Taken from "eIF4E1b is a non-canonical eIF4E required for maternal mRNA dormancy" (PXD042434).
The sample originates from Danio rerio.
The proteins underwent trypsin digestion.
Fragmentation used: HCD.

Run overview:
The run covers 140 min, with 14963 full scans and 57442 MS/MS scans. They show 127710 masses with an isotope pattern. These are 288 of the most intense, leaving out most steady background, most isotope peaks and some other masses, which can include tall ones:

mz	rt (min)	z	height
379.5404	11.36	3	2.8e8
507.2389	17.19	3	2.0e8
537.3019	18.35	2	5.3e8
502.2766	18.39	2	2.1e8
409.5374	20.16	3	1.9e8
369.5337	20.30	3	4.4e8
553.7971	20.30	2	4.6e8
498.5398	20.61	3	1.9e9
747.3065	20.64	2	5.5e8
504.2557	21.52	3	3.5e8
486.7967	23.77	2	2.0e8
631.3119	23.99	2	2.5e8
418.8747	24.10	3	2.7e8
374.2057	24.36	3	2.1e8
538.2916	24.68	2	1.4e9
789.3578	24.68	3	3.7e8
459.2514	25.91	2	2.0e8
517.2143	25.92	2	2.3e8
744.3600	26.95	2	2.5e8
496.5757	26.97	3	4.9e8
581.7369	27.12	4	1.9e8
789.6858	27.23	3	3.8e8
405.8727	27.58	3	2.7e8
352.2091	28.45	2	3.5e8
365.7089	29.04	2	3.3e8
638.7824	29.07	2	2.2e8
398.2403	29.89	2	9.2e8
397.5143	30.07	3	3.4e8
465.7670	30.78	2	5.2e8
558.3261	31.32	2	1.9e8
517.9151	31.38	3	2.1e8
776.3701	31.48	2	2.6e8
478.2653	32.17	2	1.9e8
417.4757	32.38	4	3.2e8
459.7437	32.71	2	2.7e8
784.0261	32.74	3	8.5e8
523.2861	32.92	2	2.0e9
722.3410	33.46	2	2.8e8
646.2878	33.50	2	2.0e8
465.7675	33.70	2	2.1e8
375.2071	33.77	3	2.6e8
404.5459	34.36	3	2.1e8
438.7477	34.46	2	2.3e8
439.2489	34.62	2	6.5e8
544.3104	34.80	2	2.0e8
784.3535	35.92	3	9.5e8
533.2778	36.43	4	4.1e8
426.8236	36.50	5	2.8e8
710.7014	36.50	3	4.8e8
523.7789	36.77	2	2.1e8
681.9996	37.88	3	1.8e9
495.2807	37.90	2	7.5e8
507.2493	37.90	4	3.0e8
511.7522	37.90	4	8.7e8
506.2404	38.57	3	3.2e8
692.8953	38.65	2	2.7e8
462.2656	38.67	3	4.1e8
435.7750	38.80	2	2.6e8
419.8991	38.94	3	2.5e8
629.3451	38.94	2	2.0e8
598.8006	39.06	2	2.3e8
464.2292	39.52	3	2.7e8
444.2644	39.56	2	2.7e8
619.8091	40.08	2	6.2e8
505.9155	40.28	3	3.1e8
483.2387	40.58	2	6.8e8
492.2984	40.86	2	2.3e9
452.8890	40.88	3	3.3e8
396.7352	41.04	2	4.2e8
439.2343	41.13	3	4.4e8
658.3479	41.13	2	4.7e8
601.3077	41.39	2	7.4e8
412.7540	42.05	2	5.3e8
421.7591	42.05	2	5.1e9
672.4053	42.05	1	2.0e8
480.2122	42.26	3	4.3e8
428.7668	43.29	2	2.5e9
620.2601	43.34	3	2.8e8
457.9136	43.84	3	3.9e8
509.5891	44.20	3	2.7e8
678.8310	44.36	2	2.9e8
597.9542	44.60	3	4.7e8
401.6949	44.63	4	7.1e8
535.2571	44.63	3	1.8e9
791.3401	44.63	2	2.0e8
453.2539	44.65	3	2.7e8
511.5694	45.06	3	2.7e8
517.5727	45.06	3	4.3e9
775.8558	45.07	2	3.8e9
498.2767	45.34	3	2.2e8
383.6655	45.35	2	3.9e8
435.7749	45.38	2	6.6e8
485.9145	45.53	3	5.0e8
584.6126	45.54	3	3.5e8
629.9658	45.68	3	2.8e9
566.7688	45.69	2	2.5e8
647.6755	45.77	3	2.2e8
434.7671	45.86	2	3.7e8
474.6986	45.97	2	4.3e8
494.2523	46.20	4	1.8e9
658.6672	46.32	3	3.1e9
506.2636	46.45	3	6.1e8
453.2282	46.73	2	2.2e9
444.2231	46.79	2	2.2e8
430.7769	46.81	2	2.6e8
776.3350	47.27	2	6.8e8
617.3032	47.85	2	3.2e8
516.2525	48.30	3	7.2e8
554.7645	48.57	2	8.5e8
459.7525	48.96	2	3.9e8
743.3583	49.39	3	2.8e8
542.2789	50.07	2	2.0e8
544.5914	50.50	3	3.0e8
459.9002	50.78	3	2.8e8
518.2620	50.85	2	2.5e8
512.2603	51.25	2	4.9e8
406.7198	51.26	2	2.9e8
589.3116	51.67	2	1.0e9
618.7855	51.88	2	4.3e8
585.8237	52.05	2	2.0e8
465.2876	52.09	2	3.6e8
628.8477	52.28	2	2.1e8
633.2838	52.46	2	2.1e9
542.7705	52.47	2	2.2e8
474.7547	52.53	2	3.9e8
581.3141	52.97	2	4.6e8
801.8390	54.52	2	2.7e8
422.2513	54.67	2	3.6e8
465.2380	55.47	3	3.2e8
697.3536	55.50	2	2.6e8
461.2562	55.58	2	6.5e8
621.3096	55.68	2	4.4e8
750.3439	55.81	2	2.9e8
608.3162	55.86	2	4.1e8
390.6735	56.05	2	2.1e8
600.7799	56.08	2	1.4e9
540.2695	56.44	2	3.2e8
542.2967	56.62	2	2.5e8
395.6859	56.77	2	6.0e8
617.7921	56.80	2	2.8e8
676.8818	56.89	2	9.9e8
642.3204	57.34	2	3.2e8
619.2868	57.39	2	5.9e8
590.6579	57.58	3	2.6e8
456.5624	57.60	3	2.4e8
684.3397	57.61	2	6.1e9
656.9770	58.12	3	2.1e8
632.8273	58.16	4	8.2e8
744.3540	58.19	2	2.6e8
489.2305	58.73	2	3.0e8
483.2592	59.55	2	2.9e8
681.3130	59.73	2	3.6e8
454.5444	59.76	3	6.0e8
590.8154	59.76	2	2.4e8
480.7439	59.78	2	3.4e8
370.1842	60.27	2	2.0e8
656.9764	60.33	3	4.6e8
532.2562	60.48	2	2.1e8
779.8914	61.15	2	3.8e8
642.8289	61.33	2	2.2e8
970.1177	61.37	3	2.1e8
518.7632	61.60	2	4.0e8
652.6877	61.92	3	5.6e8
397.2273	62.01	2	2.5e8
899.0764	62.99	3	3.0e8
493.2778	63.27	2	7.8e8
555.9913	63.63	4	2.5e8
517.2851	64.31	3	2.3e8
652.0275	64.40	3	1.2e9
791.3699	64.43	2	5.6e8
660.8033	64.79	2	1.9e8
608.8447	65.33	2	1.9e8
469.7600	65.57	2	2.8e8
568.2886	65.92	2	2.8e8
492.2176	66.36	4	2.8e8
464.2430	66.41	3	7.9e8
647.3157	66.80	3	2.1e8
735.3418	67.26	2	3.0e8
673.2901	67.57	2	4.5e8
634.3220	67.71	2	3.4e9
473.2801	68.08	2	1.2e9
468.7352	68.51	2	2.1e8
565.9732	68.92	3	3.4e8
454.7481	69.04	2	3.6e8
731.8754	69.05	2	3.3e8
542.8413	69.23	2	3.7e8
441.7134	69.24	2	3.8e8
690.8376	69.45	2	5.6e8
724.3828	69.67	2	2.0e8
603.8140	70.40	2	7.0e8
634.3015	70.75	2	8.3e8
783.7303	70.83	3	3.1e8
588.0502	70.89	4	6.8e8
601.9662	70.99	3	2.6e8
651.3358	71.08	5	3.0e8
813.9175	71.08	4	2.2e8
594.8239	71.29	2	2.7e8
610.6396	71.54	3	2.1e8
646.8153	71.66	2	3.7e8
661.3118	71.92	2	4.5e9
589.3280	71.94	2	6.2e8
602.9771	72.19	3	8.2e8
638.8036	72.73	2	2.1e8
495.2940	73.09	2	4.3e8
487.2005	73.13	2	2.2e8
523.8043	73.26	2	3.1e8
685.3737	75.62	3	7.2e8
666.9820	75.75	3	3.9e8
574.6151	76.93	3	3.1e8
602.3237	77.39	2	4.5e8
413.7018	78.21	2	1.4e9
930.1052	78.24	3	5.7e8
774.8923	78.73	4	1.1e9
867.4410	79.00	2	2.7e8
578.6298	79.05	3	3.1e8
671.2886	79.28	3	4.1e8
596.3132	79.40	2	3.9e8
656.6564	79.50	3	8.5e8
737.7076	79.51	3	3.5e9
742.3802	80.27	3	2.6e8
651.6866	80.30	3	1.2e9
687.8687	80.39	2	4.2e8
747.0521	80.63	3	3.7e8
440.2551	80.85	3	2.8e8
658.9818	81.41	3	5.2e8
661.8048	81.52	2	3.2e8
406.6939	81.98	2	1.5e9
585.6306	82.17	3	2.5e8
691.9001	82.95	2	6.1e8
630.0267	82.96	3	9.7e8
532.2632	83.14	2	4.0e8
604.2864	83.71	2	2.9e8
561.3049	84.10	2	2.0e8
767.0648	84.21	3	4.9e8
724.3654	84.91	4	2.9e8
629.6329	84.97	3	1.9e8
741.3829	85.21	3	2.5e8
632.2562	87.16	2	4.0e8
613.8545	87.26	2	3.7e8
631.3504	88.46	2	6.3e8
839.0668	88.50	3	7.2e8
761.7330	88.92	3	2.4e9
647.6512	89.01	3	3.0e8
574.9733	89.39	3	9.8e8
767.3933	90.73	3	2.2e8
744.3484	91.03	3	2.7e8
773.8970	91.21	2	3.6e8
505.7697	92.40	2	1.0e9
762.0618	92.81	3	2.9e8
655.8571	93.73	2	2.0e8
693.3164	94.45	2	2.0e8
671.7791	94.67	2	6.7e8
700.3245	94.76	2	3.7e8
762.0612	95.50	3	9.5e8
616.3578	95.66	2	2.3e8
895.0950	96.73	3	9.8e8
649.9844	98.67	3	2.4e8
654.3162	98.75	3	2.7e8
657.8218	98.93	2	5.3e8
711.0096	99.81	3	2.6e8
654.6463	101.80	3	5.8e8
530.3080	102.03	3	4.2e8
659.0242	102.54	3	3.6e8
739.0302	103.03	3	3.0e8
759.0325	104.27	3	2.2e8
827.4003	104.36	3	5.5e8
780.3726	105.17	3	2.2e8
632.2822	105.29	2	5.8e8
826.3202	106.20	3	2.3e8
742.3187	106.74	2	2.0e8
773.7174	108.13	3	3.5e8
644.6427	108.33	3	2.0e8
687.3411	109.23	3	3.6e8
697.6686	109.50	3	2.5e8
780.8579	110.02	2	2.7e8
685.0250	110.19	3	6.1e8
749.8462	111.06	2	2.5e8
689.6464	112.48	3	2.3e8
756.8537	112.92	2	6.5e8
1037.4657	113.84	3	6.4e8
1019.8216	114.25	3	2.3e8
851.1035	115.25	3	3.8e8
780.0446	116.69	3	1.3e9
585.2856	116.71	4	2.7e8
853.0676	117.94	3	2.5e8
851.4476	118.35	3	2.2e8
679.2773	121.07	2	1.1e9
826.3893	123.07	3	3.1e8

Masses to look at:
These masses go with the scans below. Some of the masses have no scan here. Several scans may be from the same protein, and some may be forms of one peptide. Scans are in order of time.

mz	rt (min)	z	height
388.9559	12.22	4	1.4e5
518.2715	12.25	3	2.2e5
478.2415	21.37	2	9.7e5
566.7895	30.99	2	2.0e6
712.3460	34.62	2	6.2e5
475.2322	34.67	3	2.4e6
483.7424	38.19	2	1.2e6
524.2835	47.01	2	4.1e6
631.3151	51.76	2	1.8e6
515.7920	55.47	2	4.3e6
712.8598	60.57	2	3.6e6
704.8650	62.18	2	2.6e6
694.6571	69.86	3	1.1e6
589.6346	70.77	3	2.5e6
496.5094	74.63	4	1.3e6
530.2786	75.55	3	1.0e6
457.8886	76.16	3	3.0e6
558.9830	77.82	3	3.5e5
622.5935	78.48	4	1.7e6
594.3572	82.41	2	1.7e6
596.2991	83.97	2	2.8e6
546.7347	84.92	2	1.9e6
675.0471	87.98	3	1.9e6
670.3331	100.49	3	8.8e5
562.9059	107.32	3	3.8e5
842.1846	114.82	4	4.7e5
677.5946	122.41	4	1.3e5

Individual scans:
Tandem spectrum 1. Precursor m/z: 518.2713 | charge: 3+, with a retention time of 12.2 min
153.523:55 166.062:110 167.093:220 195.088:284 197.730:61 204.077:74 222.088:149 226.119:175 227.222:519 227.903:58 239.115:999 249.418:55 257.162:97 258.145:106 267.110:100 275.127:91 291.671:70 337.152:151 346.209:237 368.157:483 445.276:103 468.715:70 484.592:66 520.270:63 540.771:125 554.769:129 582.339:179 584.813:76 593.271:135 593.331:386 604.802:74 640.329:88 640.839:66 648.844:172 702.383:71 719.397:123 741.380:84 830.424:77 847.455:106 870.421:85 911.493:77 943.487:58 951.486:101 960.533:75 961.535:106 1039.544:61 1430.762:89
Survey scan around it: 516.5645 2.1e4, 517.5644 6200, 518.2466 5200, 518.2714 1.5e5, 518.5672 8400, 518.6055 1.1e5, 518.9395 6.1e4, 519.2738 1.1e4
Interpreted peaks: 239.115 b2 | 368.157 b3 | 593.331 y10++ | 346.209 y3 | 582.339 y5 | 226.119 internal PQ | 648.844 y11-H2O++ | 593.271 b5 | 554.769 b9++ | 719.397 y6 | 847.455 y7 | 258.145 y2-NH3 | 445.276 y4 | 267.110 internal HE | 257.162 y2-H2O | 275.127 internal HH | 741.380 internal PQLQHH | 830.424 y7-NH3 | 584.813 y10-NH3++ | 960.533 y8 | 291.671 y5++ | 484.592 y12+++
Possible peptides:
#1 THEPQLQHHVAQK, 99%
Protein: UDP-N-acetylhexosamine pyrophosphorylase (uap1, A0A0R4INK2)

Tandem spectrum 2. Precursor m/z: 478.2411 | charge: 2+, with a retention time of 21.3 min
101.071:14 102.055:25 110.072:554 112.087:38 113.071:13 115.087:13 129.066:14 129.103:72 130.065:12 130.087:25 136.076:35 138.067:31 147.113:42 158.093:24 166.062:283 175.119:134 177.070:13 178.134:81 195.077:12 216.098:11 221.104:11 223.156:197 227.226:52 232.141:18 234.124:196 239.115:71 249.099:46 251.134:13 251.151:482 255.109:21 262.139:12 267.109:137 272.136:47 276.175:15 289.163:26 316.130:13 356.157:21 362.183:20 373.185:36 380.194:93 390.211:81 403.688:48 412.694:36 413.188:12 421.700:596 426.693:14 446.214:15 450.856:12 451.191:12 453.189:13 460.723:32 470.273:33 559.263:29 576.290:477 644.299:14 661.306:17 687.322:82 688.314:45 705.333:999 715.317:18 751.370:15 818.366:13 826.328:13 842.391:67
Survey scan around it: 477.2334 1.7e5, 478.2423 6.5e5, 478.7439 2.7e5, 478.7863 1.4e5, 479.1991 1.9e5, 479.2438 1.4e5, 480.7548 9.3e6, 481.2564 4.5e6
Interpreted peaks: 705.333 y5 | 421.700 y6++ | 110.072 imm. H | 251.151 b2 | 576.290 y4 | 223.156 a2 | 267.109 internal HE | 175.119 y1 | 380.194 b3 | 687.322 y5-H2O | 390.211 y3 | 239.115 internal HE-CO | 842.391 y6 | 272.136 y2-NH3 | 249.099 internal HE-H2O | 112.087 imm. R-NH3 | 412.694 y6-H2O++ | 373.185 y3-NH3 | 559.263 y4-NH3 | 289.163 y2 | 102.055 imm. E | 158.093 y1-NH3 | 362.183 b3-H2O | 316.130 internal EW | 453.189 internal HEW | 413.188 y6-NH3++ | 216.098 internal TN
Possible peptides:
#1 LHEWTNR, 99%
Protein: Leukocyte elastase inhibitor isoform X1 (serpinb1, A0AC58I2K6)

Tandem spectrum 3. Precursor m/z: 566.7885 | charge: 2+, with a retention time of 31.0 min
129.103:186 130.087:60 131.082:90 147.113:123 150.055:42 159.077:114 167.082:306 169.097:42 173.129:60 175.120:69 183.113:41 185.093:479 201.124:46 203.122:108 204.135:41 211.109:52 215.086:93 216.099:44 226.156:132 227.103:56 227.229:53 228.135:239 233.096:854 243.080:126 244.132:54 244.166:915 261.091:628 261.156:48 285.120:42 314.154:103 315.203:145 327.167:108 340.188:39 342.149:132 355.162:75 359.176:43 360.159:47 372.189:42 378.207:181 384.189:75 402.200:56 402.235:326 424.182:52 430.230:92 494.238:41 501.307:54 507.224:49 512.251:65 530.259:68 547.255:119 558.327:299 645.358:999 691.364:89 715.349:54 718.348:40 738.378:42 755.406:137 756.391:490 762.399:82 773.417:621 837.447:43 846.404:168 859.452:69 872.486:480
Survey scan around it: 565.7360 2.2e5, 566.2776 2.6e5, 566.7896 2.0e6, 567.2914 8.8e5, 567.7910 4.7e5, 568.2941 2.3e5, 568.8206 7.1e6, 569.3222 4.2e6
Interpreted peaks: 645.358 y7 | 244.166 y2 | 233.096 a2 | 261.091 b2 | 773.417 y8 | 756.391 y8-NH3 | 872.486 y9 | 402.235 y4 | 558.327 y6 | 228.135 internal VQ | 129.103 y1-H2O | 378.207 y8-H2O++ | 315.203 y3 | 755.406 y8-H2O | 342.149 b3-H2O | 226.156 y2-H2O | 243.080 b2-H2O | 147.113 y1 | 159.077 internal SA | 131.082 internal SA-CO | 130.087 y1-NH3 | 244.132 internal SGV | 501.307 y5 | 360.159 b3 | 216.099 internal QS | 359.176 internal MVQ | 169.097 internal AP | 372.189 internal VQSG
Possible peptides:
#1 EMVQSGVSAPK, 99%
Protein: Cytoplasmic dynein 1 heavy chain 1 (dync1h1, Q2LEK1)

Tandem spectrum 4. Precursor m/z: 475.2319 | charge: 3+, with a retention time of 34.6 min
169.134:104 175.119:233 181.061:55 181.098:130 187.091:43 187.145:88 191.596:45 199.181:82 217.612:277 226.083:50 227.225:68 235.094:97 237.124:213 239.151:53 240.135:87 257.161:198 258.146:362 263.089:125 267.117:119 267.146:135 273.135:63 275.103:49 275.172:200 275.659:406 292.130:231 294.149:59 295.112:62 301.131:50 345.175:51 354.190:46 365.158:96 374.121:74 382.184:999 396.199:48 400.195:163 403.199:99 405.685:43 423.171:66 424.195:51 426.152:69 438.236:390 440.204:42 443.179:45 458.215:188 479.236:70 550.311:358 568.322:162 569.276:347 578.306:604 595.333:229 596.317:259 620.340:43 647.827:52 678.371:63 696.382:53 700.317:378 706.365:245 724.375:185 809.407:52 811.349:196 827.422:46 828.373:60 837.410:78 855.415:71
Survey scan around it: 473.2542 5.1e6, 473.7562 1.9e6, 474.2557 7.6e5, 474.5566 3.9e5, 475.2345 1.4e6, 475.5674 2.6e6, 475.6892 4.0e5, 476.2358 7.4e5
Interpreted peaks: 382.184 b3-H2O | 578.306 b5-H2O | 438.236 y3 | 700.317 y5 | 258.146 y2-NH3 | 569.276 y4 | 596.317 b5 | 706.365 b6-H2O | 292.130 internal YQ | 275.172 y2 | 257.161 y2-H2O | 811.349 y6-NH3 | 724.375 b6 | 400.195 b3 | 568.322 a5 | 263.089 internal MM | 267.117 internal MY-CO | 235.094 internal MM-CO | 837.410 b7-H2O | 855.415 b7 | 479.236 b4-H2O | 426.152 internal MMY | 423.171 internal MYQ | 295.112 internal MY | 828.373 y6 | 696.382 a6 | 647.827 y10++ | 226.083 b2-H2O | 827.422 a7 | 191.596 b3-H2O++
Possible peptides:
#1 ENRPVQMMYQK, 99%
Protein: Leukocyte elastase inhibitor isoform X1 (serpinb1, A0AC58I2K6)

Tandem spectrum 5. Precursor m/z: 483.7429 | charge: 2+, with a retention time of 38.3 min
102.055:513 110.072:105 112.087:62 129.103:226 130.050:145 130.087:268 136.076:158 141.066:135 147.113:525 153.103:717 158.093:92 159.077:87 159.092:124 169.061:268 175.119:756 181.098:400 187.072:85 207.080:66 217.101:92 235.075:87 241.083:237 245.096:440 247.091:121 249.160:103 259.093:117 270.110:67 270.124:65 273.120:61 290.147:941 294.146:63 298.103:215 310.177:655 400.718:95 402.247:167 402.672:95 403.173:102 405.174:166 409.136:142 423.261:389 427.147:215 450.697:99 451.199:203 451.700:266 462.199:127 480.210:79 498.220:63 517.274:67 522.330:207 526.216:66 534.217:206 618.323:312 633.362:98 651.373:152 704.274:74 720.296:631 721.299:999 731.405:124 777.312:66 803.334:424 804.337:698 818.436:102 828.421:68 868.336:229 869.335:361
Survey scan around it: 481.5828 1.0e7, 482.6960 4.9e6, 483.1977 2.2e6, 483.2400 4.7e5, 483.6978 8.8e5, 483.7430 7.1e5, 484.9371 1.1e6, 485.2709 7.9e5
Interpreted peaks: 310.177 y2 | 147.113 y1 | 102.055 a1 | 423.261 y3 | 130.087 y1-NH3 | 169.061 b2-H2O | 129.103 y1-H2O | 298.103 b3-H2O | 427.147 b4-H2O | 522.330 y4 | 136.076 imm. Y | 651.373 y5 | 633.362 y5-H2O | 159.077 a2 | 187.072 b2 | 526.216 b5-H2O
Possible peptides:
#1 EGEEVLYK, 98%
Protein: Cytoplasmic dynein 1 heavy chain 1 (dync1h1, Q2LEK1)

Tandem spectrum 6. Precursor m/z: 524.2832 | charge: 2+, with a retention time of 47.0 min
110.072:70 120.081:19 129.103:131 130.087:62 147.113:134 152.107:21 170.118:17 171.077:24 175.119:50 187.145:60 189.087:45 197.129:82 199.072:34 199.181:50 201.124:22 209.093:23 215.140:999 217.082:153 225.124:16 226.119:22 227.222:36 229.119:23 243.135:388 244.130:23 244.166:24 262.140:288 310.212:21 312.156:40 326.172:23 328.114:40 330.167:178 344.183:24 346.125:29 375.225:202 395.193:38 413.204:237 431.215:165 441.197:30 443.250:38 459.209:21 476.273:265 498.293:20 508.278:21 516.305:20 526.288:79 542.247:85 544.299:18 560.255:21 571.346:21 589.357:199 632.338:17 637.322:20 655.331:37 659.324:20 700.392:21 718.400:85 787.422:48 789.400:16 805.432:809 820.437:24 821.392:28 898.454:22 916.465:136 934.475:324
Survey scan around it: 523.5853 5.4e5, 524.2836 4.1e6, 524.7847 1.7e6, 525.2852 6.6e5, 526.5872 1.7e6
Interpreted peaks: 215.140 a2 | 805.432 y7 | 243.135 b2 | 934.475 y8 | 262.140 y2 | 476.273 y4 | 375.225 y3 | 589.357 y5 | 330.167 b3 | 431.215 a4 | 217.082 internal ES | 916.465 y8-H2O | 147.113 y1 | 129.103 y1-H2O | 718.400 y6 | 130.087 y1-NH3 | 787.422 y7-H2O | 189.087 internal ES-CO | 328.114 internal ESE-H2O | 312.156 b3-H2O | 443.250 internal LTID | 655.331 b6-H2O | 199.072 internal ES-H2O | 441.197 b4-H2O | 346.125 internal ESE | 344.183 internal ELT | 229.119 internal ID | 244.130 y2-H2O | 326.172 internal ELT-H2O | 201.124 internal ID-CO | 700.392 y6-H2O | 571.346 y5-H2O | 459.209 b4 | 225.124 b2-H2O
Possible peptides:
#1 LESELTIDK, 99%
Protein: Leukocyte elastase inhibitor isoform X1 (serpinb1, A0AC58I2K6)

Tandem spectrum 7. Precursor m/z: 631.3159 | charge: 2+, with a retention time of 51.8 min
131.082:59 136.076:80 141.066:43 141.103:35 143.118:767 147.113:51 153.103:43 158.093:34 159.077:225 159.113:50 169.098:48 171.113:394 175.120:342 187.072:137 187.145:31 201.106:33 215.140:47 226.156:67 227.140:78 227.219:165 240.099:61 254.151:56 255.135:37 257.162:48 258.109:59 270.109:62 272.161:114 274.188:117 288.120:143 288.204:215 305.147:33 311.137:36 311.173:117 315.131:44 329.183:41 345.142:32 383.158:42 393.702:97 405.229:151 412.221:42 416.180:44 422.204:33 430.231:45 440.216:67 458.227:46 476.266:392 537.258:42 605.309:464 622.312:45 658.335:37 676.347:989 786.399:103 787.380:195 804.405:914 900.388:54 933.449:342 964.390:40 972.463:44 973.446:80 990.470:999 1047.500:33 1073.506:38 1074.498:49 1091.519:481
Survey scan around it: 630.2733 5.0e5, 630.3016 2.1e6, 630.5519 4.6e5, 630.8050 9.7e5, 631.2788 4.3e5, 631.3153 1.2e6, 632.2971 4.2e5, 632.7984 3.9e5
Interpreted peaks: 990.470 y9 | 676.347 y6 | 804.405 y7 | 143.118 a2 | 1091.519 y10 | 605.309 y5 | 171.113 b2 | 476.266 y4 | 175.120 y1 | 933.449 y8 | 159.077 internal TG | 787.380 y7-NH3 | 405.229 y3 | 288.120 internal TGE | 187.072 internal GE | 274.188 y2 | 311.173 b4-H2O | 272.161 b3 | 786.399 y7-H2O | 393.702 y7-H2O++ | 973.446 y9-NH3 | 440.216 b5-H2O | 270.109 internal TGE-H2O | 240.099 internal EQ-H2O | 258.109 internal EQ | 131.082 internal TG-CO | 254.151 b3-H2O | 1074.498 y10-NH3 | 257.162 y2-NH3 | 215.140 internal LT | 458.227 b5 | 430.231 a5 | 622.312 parent-H2O++ | 315.131 internal GEQ | 972.463 y9-H2O | 416.180 internal TGEQ | 141.066 internal TG-H2O | 153.103 b2-H2O | 537.258 y10-H2O++ | 329.183 b4 | 1073.506 y10-H2O | 658.335 y6-H2O | 158.093 y1-NH3 | 187.145 internal LT-CO
Possible peptides:
#1 GLTGEQAEAMVR, 99%
Protein: Cytoplasmic dynein 1 heavy chain 1 (dync1h1, Q2LEK1)

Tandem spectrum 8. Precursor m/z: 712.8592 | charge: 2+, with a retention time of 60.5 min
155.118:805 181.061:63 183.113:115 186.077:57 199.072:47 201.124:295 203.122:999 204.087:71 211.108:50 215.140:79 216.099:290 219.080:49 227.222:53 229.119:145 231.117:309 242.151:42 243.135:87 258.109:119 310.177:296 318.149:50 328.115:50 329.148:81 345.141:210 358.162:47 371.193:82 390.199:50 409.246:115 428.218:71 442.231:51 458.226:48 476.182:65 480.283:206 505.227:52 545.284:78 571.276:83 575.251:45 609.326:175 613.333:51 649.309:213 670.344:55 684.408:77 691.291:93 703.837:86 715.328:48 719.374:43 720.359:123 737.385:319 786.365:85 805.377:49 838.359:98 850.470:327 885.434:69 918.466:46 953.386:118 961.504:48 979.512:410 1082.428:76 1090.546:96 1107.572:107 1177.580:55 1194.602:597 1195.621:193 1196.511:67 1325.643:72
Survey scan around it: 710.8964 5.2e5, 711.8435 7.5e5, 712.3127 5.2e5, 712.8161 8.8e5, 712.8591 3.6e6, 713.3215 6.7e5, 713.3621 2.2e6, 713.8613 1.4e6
Interpreted peaks: 203.122 a2 | 1194.602 y10 | 979.512 y8 | 850.470 y7 | 737.385 y6 | 231.117 b2 | 310.177 y2 | 216.099 internal SQ | 345.141 internal SQE | 480.283 y4 | 609.326 y5 | 720.359 y6-NH3 | 258.109 internal QE | 409.246 y3 | 1107.572 y9 | 1090.546 y9-NH3 | 243.135 internal EI | 371.193 internal QEI | 329.148 internal QEA | 215.140 internal EI-CO | 545.284 y9-H2O++ | 1325.643 y11 | 428.218 internal QEAV | 476.182 internal MSQE | 1177.580 y10-NH3 | 442.231 internal IQEA | 318.149 b3 | 219.080 internal MS | 458.226 internal SQEI | 961.504 y8-H2O | 575.251 b5 | 719.374 y6-H2O | 242.151 internal IQ
Possible peptides:
#1 VMSQEIQEAVYK, 99%
Protein: Cytoplasmic dynein 1 heavy chain 1 (dync1h1, Q2LEK1)

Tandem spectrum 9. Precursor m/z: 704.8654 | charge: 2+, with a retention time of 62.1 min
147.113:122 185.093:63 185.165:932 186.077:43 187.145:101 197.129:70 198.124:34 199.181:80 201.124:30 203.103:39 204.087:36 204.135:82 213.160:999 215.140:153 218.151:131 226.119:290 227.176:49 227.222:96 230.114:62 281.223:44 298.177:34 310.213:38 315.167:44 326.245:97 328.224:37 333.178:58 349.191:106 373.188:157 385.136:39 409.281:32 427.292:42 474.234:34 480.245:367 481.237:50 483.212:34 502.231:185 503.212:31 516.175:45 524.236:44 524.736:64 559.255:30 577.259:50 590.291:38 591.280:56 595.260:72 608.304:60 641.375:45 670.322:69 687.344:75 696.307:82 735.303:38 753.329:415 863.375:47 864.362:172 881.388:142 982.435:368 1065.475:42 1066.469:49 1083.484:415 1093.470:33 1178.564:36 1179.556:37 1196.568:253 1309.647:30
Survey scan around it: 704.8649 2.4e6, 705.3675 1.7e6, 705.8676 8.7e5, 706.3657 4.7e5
Interpreted peaks: 213.160 b2 | 185.165 a2 | 1083.484 y10 | 753.329 y7 | 982.435 y9 | 1196.568 y11 | 864.362 y8-NH3 | 215.140 internal LT | 881.388 y8 | 218.151 y2 | 147.113 y1 | 349.191 y3 | 187.145 internal LT-CO | 326.245 b3 | 696.307 y6 | 199.181 internal LL-CO | 595.260 y5 | 197.129 internal LT-H2O | 185.093 internal TT-H2O | 230.114 internal TQ | 1066.469 y10-H2O 13C | 227.176 internal LL | 863.375 y8-H2O | 427.292 b4 | 1065.475 y10-H2O | 203.103 internal TT | 310.213 internal LLT-H2O | 328.224 internal LLT | 1178.564 y11-H2O | 483.212 y9-NH3++ | 409.281 b4-H2O | 201.124 y2-NH3 | 1309.647 y12
Possible peptides:
#1 VLLTTQGTDMMAK, 99%
Protein: Cytoplasmic dynein 1 heavy chain 1 (dync1h1, Q2LEK1)

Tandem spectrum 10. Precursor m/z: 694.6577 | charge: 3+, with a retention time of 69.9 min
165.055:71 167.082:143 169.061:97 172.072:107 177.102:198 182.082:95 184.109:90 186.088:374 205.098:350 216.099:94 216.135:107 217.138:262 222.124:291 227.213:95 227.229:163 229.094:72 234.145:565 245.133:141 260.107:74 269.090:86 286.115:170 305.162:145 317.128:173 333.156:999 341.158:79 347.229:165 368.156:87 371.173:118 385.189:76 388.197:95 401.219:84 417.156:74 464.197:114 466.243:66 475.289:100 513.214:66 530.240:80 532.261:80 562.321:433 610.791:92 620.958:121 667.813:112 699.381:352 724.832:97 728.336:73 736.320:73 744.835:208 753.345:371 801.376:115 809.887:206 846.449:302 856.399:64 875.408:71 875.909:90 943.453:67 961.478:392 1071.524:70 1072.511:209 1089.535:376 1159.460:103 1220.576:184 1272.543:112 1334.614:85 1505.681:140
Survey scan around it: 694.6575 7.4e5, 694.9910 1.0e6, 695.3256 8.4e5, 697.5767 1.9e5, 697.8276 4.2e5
Interpreted peaks: 333.156 b3 | 234.145 y2 | 562.321 y5 | 961.478 y8 | 1089.535 y9 | 186.088 internal GQ | 753.345 y13++ | 699.381 y6 | 205.098 b2 | 846.449 y7 | 217.138 internal ML-CO | 1072.511 y9-NH3 | 744.835 y13-NH3++ | 809.887 y14++ | 177.102 a2 | 1220.576 y10 | 317.128 internal GQM | 286.115 internal GNN | 347.229 y3 | 305.162 a3 | 245.133 internal ML | 1505.681 y13 | 801.376 y14-NH3++ | 464.197 b4 | 667.813 y11++ | 172.072 internal GN | 216.135 y2-H2O | 475.289 y4 | 724.832 y12++ | 216.099 internal SQ | 610.791 y10++ | 875.909 y15++ 13C | 1334.614 y11 | 260.107 internal QM | 417.156 internal GNNM | 229.094 internal NN | 875.408 y15++ | 1071.524 y9-H2O | 466.243 internal HSQI
Possible peptides:
#1 FGQMLGNNMQDFHSQISK, 99%
Protein: Cytoplasmic dynein 1 heavy chain 1 (dync1h1, Q2LEK1)

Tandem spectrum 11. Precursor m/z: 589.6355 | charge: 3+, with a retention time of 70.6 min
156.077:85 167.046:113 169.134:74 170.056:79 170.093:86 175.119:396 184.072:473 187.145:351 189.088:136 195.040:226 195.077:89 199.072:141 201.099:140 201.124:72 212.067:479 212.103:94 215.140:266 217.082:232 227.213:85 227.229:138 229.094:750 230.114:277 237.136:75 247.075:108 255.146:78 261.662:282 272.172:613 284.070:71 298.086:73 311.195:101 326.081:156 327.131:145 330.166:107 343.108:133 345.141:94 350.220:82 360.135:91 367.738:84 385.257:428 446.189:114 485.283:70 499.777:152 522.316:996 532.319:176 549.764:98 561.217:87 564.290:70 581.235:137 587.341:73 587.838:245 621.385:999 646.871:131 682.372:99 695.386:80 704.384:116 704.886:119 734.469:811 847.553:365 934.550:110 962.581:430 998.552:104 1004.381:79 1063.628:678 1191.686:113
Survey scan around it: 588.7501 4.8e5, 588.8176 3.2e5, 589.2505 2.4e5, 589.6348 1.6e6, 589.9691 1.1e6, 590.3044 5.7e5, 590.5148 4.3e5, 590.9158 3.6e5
Interpreted peaks: 621.385 y5 | 522.316 y4 | 734.469 y6 | 229.094 b2 | 1063.628 y9 | 272.172 y2 | 212.067 b2-NH3 | 962.581 y8 | 385.257 y3 | 175.119 y1 | 847.553 y7 | 261.662 y4++ | 230.114 internal TQ | 587.838 y10-NH3++ | 217.082 internal DT | 532.319 y9++ | 327.131 internal DTQ-H2O | 199.072 internal DT-H2O | 201.099 a2 | 189.088 internal DT-CO | 343.108 b3-NH3 | 646.871 y11++ | 704.886 y12++ 13C | 704.384 y12++ | 446.189 internal DTQT | 1191.686 y10 | 247.075 internal MD | 330.166 internal TDI | 311.195 y5++ | 212.103 internal TQ-H2O | 345.141 internal DTQ | 360.135 b3 | 367.738 y6++ | 350.220 internal IVH | 695.386 y12-H2O++ | 255.146 y2-NH3 | 237.136 internal VH | 587.341 y10-H2O++
Possible peptides:
#1 NNMDTQTDIIVHLPR, 99%
Protein: Leukocyte elastase inhibitor isoform X1 (serpinb1, A0AC58I2K6)

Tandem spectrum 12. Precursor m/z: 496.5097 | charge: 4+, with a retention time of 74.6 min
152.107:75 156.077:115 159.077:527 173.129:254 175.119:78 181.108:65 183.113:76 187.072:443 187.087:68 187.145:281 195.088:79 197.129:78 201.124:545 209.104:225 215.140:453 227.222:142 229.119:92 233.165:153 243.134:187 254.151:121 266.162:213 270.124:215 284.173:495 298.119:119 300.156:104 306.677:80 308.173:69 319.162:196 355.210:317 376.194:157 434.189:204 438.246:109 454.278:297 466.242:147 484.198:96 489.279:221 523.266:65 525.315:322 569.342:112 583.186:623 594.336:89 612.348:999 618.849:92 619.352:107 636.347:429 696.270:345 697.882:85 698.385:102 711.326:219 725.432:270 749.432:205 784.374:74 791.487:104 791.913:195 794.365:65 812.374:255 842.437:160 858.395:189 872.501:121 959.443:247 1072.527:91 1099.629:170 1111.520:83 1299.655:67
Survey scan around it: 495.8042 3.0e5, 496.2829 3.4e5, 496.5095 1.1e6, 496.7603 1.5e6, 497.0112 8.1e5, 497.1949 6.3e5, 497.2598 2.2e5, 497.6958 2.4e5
Interpreted peaks: 612.348 y6 | 159.077 a2 | 284.173 y2 | 187.072 b2 | 525.315 y5 | 355.210 y3 | 454.278 y4 | 725.432 y7 | 266.162 y2-H2O | 791.913 y16++ | 1099.629 y11 | 842.437 y17++ | 872.501 y8 | 619.352 y12++ 13C | 300.156 b3 | 698.385 y14++ 13C | 618.849 y12++ | 594.336 y6-H2O | 697.882 y14++ | 1111.520 b12 | 306.677 y6++ | 308.173 internal VAH
Possible peptides:
#1 ADLTGMTGHGGLFLSAVAHK, 99%
Protein: Leukocyte elastase inhibitor isoform X1 (serpinb1, A0AC58I2K6)

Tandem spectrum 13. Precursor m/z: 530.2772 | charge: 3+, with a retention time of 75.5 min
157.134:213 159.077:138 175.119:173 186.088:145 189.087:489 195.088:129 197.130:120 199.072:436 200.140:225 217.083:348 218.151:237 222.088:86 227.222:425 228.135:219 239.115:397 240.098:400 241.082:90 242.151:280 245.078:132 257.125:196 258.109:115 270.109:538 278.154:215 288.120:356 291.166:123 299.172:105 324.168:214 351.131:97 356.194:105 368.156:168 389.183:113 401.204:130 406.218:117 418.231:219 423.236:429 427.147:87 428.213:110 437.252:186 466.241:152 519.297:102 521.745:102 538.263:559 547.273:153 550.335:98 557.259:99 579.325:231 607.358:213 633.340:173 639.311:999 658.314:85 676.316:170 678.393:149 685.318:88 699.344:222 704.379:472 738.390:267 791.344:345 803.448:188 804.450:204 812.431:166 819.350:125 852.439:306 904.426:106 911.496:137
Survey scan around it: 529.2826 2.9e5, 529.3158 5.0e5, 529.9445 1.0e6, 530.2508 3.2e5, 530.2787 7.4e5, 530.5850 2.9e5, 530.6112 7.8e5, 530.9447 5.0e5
Interpreted peaks: 639.311 b6-H2O | 270.109 b3-H2O | 189.087 a2 | 704.379 y6 | 199.072 b2-H2O | 288.120 b3 | 217.083 b2 | 278.154 y2 | 804.450 y7 13C | 803.448 y7 | 633.340 y5 | 401.204 b4 | 406.218 y3 | 389.183 y3-NH3 | 356.194 internal QQV | 299.172 internal QVA | 519.297 y4
Possible peptides:
#1 DTAIQQQVANLQMK at M+1, 95%
Protein: Cytoplasmic dynein 1 heavy chain 1 (dync1h1, Q2LEK1)

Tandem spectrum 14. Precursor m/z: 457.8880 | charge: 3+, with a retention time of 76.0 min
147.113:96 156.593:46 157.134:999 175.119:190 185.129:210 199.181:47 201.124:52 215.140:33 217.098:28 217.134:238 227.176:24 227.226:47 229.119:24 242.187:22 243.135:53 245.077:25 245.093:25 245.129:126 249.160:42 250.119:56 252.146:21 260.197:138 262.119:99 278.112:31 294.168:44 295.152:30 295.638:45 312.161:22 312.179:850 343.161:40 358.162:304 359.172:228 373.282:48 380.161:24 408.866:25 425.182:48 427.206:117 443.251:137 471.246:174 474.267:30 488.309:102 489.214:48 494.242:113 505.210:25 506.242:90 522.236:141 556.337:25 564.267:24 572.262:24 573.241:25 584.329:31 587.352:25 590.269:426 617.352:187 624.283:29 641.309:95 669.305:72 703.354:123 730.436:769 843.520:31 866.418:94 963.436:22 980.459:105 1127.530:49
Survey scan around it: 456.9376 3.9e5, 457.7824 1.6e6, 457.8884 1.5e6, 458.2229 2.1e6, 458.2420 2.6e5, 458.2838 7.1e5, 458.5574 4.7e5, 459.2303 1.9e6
Interpreted peaks: 312.179 y2 | 590.269 y4 | 217.134 a2 | 359.172 internal PFN | 175.119 y1 | 522.236 internal PFNY | 245.129 b2 | 703.354 y5 | 427.206 y3 | 980.459 y7 | 641.309 a5 | 866.418 y6 | 506.242 b4 | 669.305 b5 | 1127.530 y8 | 425.182 internal FNY | 489.214 b4-NH3 | 156.593 y2++ | 295.638 y4++ | 294.168 y2-H2O | 295.152 y2-NH3 | 408.866 y9+++ | 573.241 y4-NH3 | 572.262 y4-H2O | 564.267 y8++ | 963.436 y7-NH3
Possible peptides:
#1 FPFNYIYDHR, 99%
Protein: Leukocyte elastase inhibitor isoform X1 (serpinb1, A0AC58I2K6)

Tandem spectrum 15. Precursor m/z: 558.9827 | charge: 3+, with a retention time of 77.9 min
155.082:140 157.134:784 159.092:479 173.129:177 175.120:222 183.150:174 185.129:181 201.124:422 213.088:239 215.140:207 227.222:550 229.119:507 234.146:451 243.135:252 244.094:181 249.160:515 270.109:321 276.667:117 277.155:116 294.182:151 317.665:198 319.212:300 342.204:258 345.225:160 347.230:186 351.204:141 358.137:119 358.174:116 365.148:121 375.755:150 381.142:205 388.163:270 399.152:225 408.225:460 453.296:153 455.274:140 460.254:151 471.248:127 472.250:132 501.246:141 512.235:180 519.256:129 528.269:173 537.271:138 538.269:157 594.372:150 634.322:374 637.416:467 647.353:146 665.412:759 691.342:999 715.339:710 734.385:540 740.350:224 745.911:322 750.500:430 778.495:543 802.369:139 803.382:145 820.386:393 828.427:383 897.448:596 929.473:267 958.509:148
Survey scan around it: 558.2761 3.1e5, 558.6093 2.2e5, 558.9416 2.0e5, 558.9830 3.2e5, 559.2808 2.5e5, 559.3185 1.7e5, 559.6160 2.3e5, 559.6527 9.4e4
Interpreted peaks: 157.134 a2 | 665.412 b6 | 897.448 y7 | 778.495 b7 | 734.385 y6 | 159.092 imm. W | 637.416 a6 | 234.146 y2 | 750.500 a7 | 745.911 y12++ | 388.163 internal SNW | 347.230 y3 | 185.129 b2 | 647.353 y5 | 501.246 internal SNWL | 455.274 b4 | 365.148 internal YSN | 276.667 b5++
Possible peptides:
#1 ALNRPILYSNWLSK, 99%
Protein: Cytoplasmic dynein 1 heavy chain 1 (dync1h1, Q2LEK1)

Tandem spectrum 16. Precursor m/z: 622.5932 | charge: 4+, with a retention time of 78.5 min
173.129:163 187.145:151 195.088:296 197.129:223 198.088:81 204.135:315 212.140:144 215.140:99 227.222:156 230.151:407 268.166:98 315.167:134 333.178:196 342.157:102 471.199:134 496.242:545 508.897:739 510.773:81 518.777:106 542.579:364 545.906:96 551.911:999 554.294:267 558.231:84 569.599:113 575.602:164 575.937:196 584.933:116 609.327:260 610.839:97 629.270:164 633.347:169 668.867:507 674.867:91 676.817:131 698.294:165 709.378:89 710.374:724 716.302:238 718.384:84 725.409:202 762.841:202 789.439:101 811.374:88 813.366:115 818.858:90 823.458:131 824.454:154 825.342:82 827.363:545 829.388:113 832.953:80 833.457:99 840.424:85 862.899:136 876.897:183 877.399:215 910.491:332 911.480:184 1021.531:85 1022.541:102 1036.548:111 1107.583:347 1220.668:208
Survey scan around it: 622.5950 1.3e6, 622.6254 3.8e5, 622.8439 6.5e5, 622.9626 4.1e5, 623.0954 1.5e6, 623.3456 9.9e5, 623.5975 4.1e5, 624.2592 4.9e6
Interpreted peaks: 710.374 y6 | 496.242 y4 | 668.867 b13++ | 230.151 b2 | 910.491 y8 | 204.135 y2 | 609.327 y5 | 725.409 b14++ | 333.178 y3 | 633.347 b12++ | 212.140 b2-H2O | 315.167 y3-H2O | 823.458 y7 | 1022.541 y19-H2O++ | 789.439 b15++ | 833.457 b16++ 13C | 268.166 internal PVA | 1021.531 y9-NH3 | 510.773 y9-H2O++ | 832.953 b16++
Possible peptides:
#1 TKPVAGSLRPEEALQSLTIYEGK, 99%
Protein: Cytoplasmic dynein 1 heavy chain 1 (dync1h1, Q2LEK1)

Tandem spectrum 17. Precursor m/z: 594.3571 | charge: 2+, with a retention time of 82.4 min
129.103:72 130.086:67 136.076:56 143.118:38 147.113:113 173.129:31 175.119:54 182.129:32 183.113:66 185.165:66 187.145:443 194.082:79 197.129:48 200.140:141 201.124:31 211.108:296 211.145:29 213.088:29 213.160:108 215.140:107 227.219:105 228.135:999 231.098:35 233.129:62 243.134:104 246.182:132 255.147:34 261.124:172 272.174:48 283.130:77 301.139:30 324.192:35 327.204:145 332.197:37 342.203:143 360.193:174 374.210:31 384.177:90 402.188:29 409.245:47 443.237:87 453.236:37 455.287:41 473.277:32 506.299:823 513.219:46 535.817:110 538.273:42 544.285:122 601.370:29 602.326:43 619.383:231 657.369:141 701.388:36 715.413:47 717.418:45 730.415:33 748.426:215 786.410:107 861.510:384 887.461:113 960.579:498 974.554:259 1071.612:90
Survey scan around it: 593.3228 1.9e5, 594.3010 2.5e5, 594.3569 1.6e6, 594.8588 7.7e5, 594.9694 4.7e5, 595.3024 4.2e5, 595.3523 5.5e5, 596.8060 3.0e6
Interpreted peaks: 228.135 b2 | 506.299 y4 | 960.579 y8 | 861.510 y7 | 211.108 b2-NH3 | 619.383 y5 | 748.426 y6 | 360.193 internal PYV | 261.124 internal PY | 327.204 b3 | 342.203 internal VLE | 200.140 a2 | 246.182 y2 | 147.113 y1 | 535.817 y9-H2O++ | 213.160 internal VL | 215.140 internal LE-CO | 243.134 internal LE | 1071.612 y9-NH3 | 129.103 y1-H2O | 130.086 y1-NH3 | 185.165 internal VL-CO | 233.129 internal PY-CO | 136.076 imm. Y | 409.245 y3 | 455.287 internal VLEL | 324.192 internal VLE-H2O | 730.415 y6-H2O | 473.277 internal LPYV | 374.210 internal LPY | 211.145 internal LP
Possible peptides:
#1 VQVLELPYVK, 99%
Protein: Leukocyte elastase inhibitor isoform X1 (serpinb1, A0AC58I2K6)

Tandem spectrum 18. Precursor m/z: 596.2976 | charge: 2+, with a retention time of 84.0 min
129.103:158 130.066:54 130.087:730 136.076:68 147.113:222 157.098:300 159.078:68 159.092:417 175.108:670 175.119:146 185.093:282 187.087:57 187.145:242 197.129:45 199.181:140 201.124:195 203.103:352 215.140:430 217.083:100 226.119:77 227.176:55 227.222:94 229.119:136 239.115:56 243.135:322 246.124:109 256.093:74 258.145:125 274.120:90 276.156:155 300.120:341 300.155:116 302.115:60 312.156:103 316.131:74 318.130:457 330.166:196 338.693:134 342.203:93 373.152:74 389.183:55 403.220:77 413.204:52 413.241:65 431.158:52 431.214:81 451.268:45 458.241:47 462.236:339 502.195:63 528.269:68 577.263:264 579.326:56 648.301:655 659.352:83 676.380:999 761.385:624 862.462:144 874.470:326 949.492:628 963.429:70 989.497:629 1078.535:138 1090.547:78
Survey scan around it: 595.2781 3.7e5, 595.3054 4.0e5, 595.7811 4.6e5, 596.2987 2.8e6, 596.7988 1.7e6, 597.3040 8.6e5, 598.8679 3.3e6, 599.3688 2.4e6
Interpreted peaks: 130.087 y1-NH3 | 175.108 a2 | 648.301 y5 | 989.497 y8 | 761.385 y6 | 318.130 b3 | 159.092 imm. W | 203.103 b2 | 300.120 b3-H2O | 462.236 y3 | 874.470 y7 | 185.093 b2-H2O | 577.263 y4 | 147.113 y1 | 330.166 internal TDL | 201.124 internal DL-CO | 129.103 y1-H2O | 276.156 y2 | 199.181 internal LL-CO | 229.119 internal DL | 258.145 y2-H2O | 300.155 internal LAD | 312.156 internal TDL-H2O | 217.083 internal TD | 342.203 internal DLL | 274.120 internal DW-CO | 431.214 b4 | 1090.547 y9 | 403.220 a4 | 316.131 internal WE | 373.152 internal ADW | 413.241 internal DLLA | 502.195 internal ADWE | 302.115 internal DW | 227.176 internal LL | 431.158 internal DWE | 413.204 b4-H2O
Possible peptides:
#1 TTDLLADWEK, 99%
Protein: Cytoplasmic dynein 1 heavy chain 1 (dync1h1, Q2LEK1)

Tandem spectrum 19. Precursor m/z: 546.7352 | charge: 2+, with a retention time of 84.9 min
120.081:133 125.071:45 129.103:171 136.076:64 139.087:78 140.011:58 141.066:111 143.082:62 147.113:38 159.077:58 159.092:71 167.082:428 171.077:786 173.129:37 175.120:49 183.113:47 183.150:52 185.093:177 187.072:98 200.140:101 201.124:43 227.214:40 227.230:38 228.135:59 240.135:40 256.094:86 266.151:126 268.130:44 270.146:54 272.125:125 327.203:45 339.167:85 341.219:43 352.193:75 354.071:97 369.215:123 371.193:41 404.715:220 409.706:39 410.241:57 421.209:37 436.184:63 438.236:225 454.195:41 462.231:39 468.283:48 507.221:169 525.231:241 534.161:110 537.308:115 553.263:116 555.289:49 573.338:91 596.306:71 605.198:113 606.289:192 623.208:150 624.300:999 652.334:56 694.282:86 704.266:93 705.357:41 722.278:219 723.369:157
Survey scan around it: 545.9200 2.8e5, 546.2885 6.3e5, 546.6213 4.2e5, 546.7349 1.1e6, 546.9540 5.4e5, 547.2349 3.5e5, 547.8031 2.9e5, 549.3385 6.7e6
Interpreted peaks: no ion series assigned
Possible peptides: no peptide assigned

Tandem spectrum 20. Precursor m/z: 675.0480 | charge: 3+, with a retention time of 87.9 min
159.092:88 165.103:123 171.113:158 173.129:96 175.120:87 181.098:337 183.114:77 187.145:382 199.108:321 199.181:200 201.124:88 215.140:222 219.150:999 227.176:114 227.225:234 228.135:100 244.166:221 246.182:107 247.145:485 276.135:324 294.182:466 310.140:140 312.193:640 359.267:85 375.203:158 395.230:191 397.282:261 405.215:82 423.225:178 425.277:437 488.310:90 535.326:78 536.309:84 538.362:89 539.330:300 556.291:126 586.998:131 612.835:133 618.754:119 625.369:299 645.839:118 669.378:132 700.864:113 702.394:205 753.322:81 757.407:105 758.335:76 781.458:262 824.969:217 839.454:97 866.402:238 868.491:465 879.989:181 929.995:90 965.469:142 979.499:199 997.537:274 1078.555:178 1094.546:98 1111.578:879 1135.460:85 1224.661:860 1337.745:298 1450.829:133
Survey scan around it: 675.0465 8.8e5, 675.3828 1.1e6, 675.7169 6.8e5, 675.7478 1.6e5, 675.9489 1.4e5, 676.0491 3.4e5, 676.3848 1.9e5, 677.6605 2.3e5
Interpreted peaks: 219.150 a2 | 1111.578 y10 | 1224.661 y11 | 312.193 internal PTL | 247.145 b2 | 294.182 internal PTL-H2O | 868.491 y8 | 425.277 internal PTLI | 187.145 internal TL-CO | 181.098 internal PT-H2O | 276.135 internal FQ | 199.108 internal PT | 625.369 y5 | 1337.745 y12 | 997.537 y9 | 781.458 y7 | 215.140 internal TL | 824.969 y15++ | 199.181 internal LI-CO | 879.989 y16-H2O++ | 171.113 internal PT-CO | 375.203 b3 | 612.835 y11++ | 1450.829 y13 | 669.378 y12++ | 556.291 y10++ | 227.176 internal LI | 246.182 y2 | 228.135 internal IN | 1094.546 y10-NH3 | 488.310 y4 | 538.362 internal PTLII | 359.267 y3
Possible peptides:
#1 VFQPTLIINESGVHELVK, 99%
Protein: UDP-N-acetylhexosamine pyrophosphorylase (uap1, A0A0R4INK2)

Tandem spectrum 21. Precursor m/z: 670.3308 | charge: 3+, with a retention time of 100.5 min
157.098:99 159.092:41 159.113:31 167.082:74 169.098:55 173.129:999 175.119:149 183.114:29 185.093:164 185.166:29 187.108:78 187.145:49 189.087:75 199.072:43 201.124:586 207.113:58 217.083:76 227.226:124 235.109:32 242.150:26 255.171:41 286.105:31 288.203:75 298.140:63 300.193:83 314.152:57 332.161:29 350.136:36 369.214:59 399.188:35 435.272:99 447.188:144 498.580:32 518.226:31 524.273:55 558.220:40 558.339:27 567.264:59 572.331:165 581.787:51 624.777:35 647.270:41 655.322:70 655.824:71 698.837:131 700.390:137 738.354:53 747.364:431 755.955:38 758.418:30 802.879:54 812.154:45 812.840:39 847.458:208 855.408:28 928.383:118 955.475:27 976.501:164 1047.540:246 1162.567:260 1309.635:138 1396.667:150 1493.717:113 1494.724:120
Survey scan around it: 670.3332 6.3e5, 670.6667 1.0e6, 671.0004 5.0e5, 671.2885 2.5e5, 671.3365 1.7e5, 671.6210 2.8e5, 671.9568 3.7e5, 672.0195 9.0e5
Interpreted peaks: 173.129 a2 | 201.124 b2 | 747.364 y12++ | 1162.567 y9 | 1047.540 y8 | 847.458 y6 | 572.331 y4 | 976.501 y7 | 185.093 internal PS | 1396.667 y11 | 175.119 y1 | 447.188 internal PSFD | 1309.635 y10 | 700.390 y5 | 698.837 y11++ | 1494.724 y12 13C | 1493.717 y12 | 157.098 internal PS-CO | 435.272 y3 | 300.193 b3 | 187.108 internal VS | 217.083 internal SE | 288.203 y2 | 189.087 internal SE-CO | 167.082 internal PS-H2O | 655.824 y10++ 13C | 655.322 y10++ | 369.214 b4-H2O | 207.113 internal SF-CO | 314.152 internal PSF-H2O | 169.098 internal VS-H2O | 524.273 y8++ | 802.879 y13-H2O++ | 738.354 y12-H2O++ | 581.787 y9++ | 199.072 internal SE-H2O | 647.270 internal PSFDAE | 350.136 internal SFD | 235.109 internal SF | 159.113 internal VS-CO | 518.226 internal PSFDA | 183.114 b2-H2O | 332.161 internal PSF | 855.408 y14++
Possible peptides:
#1 SLVSEPSFDAEFQHFLR, 99%
Protein: Cytoplasmic dynein 1 heavy chain 1 (dync1h1, Q2LEK1)

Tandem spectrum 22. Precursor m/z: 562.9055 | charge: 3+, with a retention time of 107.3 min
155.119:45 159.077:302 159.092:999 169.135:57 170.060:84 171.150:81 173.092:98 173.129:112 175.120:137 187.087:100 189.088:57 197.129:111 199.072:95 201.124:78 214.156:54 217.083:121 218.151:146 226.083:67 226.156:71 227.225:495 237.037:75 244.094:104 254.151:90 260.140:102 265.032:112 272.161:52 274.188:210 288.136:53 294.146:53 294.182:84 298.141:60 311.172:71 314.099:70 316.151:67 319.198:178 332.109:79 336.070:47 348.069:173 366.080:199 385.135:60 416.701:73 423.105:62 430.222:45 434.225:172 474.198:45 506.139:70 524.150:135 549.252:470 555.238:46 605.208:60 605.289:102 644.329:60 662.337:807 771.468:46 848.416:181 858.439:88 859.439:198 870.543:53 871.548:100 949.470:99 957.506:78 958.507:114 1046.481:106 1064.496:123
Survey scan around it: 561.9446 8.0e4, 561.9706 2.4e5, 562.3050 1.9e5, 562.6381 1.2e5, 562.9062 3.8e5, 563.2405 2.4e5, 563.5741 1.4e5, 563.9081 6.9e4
Interpreted peaks: 159.092 imm. W | 662.337 y6 | 549.252 y5 | 159.077 b2 | 366.080 internal C[+45.9877]DT | 848.416 y7 | 319.198 y3 | 348.069 internal C[+45.9877]DT-H2O | 434.225 y4 | 218.151 y2 | 524.150 b5 | 1064.496 y9 | 217.083 internal DT | 265.032 internal C[+45.9877]D | 1046.481 y9-H2O | 260.140 internal TW-CO | 949.470 y8 | 173.092 internal TA | 199.072 internal DT-H2O | 332.109 internal DDT | 201.124 y2-NH3 | 237.037 internal C[+45.9877]D-CO | 314.099 internal DDT-H2O | 506.139 b5-H2O | 316.151 internal DTV | 423.105 b4 | 298.141 internal DTV-H2O | 605.208 b6-H2O | 644.329 y6-H2O | 189.088 internal DT-CO | 288.136 internal TW | 336.070 internal AC[+45.9877]D
Possible peptides:
#1 SAC[+45.9877]DTVDTWLDDTAK, 90%
Protein: Cytoplasmic dynein 1 heavy chain 1 (dync1h1, Q2LEK1)

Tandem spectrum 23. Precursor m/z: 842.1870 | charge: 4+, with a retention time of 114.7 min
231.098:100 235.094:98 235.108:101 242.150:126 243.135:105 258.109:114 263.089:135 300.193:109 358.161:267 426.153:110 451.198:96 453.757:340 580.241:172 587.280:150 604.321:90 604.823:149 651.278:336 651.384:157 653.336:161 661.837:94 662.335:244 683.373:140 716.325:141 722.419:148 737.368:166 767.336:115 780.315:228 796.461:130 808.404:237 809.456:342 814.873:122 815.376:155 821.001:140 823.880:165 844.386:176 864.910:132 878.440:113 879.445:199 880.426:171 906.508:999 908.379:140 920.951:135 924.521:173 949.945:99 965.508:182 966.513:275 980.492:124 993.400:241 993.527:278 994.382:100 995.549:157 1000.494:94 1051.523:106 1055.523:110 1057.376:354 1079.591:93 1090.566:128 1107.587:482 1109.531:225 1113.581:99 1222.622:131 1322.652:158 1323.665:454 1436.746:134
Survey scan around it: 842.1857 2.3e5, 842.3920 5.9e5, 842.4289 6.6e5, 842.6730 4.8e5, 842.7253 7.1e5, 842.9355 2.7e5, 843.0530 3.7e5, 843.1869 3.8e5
Interpreted peaks: 906.508 y8 | 1107.587 y10 | 1323.665 y24++ | 809.456 y7 | 453.757 y8++ | 1322.652 b25++ | 651.384 y5 | 722.419 y6 | 920.951 b17-H2O++ | 1090.566 y10-NH3 | 300.193 b3
Possible peptides:
#1 VLSFSSVSDVHSHFESLISSINSPSASYILR, 90%
Protein: Leukocyte elastase inhibitor isoform X1 (serpinb1, A0AC58I2K6)

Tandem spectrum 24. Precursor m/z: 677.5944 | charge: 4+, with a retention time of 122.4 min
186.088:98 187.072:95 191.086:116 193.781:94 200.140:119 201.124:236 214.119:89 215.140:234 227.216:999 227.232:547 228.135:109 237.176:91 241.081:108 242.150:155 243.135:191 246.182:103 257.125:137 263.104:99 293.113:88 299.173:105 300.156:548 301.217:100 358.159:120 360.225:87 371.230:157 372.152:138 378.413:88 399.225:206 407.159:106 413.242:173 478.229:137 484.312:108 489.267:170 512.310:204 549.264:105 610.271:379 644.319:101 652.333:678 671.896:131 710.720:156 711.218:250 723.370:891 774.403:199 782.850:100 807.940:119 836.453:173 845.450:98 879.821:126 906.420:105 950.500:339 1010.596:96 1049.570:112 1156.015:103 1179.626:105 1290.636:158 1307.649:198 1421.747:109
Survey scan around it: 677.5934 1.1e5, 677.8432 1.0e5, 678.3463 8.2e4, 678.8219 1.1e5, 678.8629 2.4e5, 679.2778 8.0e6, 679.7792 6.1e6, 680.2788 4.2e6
Interpreted peaks: 723.370 y6 | 652.333 y5 | 300.156 b3 | 950.500 y8 | 399.225 b4 | 512.310 b5 | 774.403 b7 | 1307.649 y11 | 836.453 y7 | 413.242 internal AEVL | 489.267 y4 | 1290.636 y11-NH3 | 371.230 a4 | 372.152 internal ADAN | 257.125 internal ANA | 358.159 internal EEV | 1049.570 y9 | 484.312 a5 | 407.159 internal YEN | 299.173 internal NAI | 246.182 y2 | 845.450 b8 | 360.225 y3
Possible peptides:
#1 VAEVLFDAADANAIEEVNLAYENVK, 99%
Protein: Cytoplasmic dynein 1 heavy chain 1 (dync1h1, Q2LEK1)

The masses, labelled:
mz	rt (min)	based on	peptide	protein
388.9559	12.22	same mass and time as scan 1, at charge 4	THEPQLQHHVAQK	uap1
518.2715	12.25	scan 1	THEPQLQHHVAQK	uap1
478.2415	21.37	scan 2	LHEWTNR	serpinb1
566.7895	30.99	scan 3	EMVQSGVSAPK	dync1h1
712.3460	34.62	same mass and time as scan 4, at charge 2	ENRPVQMMYQK	serpinb1
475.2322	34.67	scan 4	ENRPVQMMYQK	serpinb1
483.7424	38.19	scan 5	EGEEVLYK	dync1h1
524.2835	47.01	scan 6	LESELTIDK	serpinb1
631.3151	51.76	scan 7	GLTGEQAEAMVR	dync1h1
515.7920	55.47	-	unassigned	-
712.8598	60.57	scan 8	VMSQEIQEAVYK	dync1h1
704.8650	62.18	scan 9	VLLTTQGTDMMAK	dync1h1
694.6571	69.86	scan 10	FGQMLGNNMQDFHSQISK	dync1h1
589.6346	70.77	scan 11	NNMDTQTDIIVHLPR	serpinb1
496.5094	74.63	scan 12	ADLTGMTGHGGLFLSAVAHK	serpinb1
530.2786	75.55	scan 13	DTAIQQQVANLQMK at M+1	dync1h1
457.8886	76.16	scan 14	FPFNYIYDHR	serpinb1
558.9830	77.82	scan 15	ALNRPILYSNWLSK	dync1h1
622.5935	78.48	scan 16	TKPVAGSLRPEEALQSLTIYEGK	dync1h1
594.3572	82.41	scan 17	VQVLELPYVK	serpinb1
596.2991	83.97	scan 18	TTDLLADWEK	dync1h1
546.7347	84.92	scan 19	unassigned	-
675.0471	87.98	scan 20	VFQPTLIINESGVHELVK	uap1
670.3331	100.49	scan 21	SLVSEPSFDAEFQHFLR	dync1h1
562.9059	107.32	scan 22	SAC[+45.9877]DTVDTWLDDTAK	dync1h1
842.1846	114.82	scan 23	VLSFSSVSDVHSHFESLISSINSPSASYILR	serpinb1
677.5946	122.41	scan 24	VAEVLFDAADANAIEEVNLAYENVK	dync1h1

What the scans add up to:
- Scans 1 and 20: 2 peptides of UDP-N-acetylhexosamine pyrophosphorylase (uap1, A0A0R4INK2). These scans cover residues 343-355 and 498-515 of its 518 residues.
- Scans 2, 4, 6, 11, 12, 14, 17 and 23: 8 peptides of Leukocyte elastase inhibitor isoform X1 (serpinb1, A0AC58I2K6). These scans cover residues 57-87, 191-201, 204-223, 246-276 and 303-322 of its 380 residues.
- Scans 3, 5, 7, 8, 9, 10, 13, 15, 16, 18, 21, 22 and 24: 13 peptides of Cytoplasmic dynein 1 heavy chain 1 (dync1h1, Q2LEK1). These scans cover residues 506-530, 1130-1147, 1228-1241, 1253-1285, 1680-1687, 2865-2878, 3254-3265, 3893-3909, 3912-3922, 3925-3936, 4213-4227 and 4329-4341 of its 4643 residues.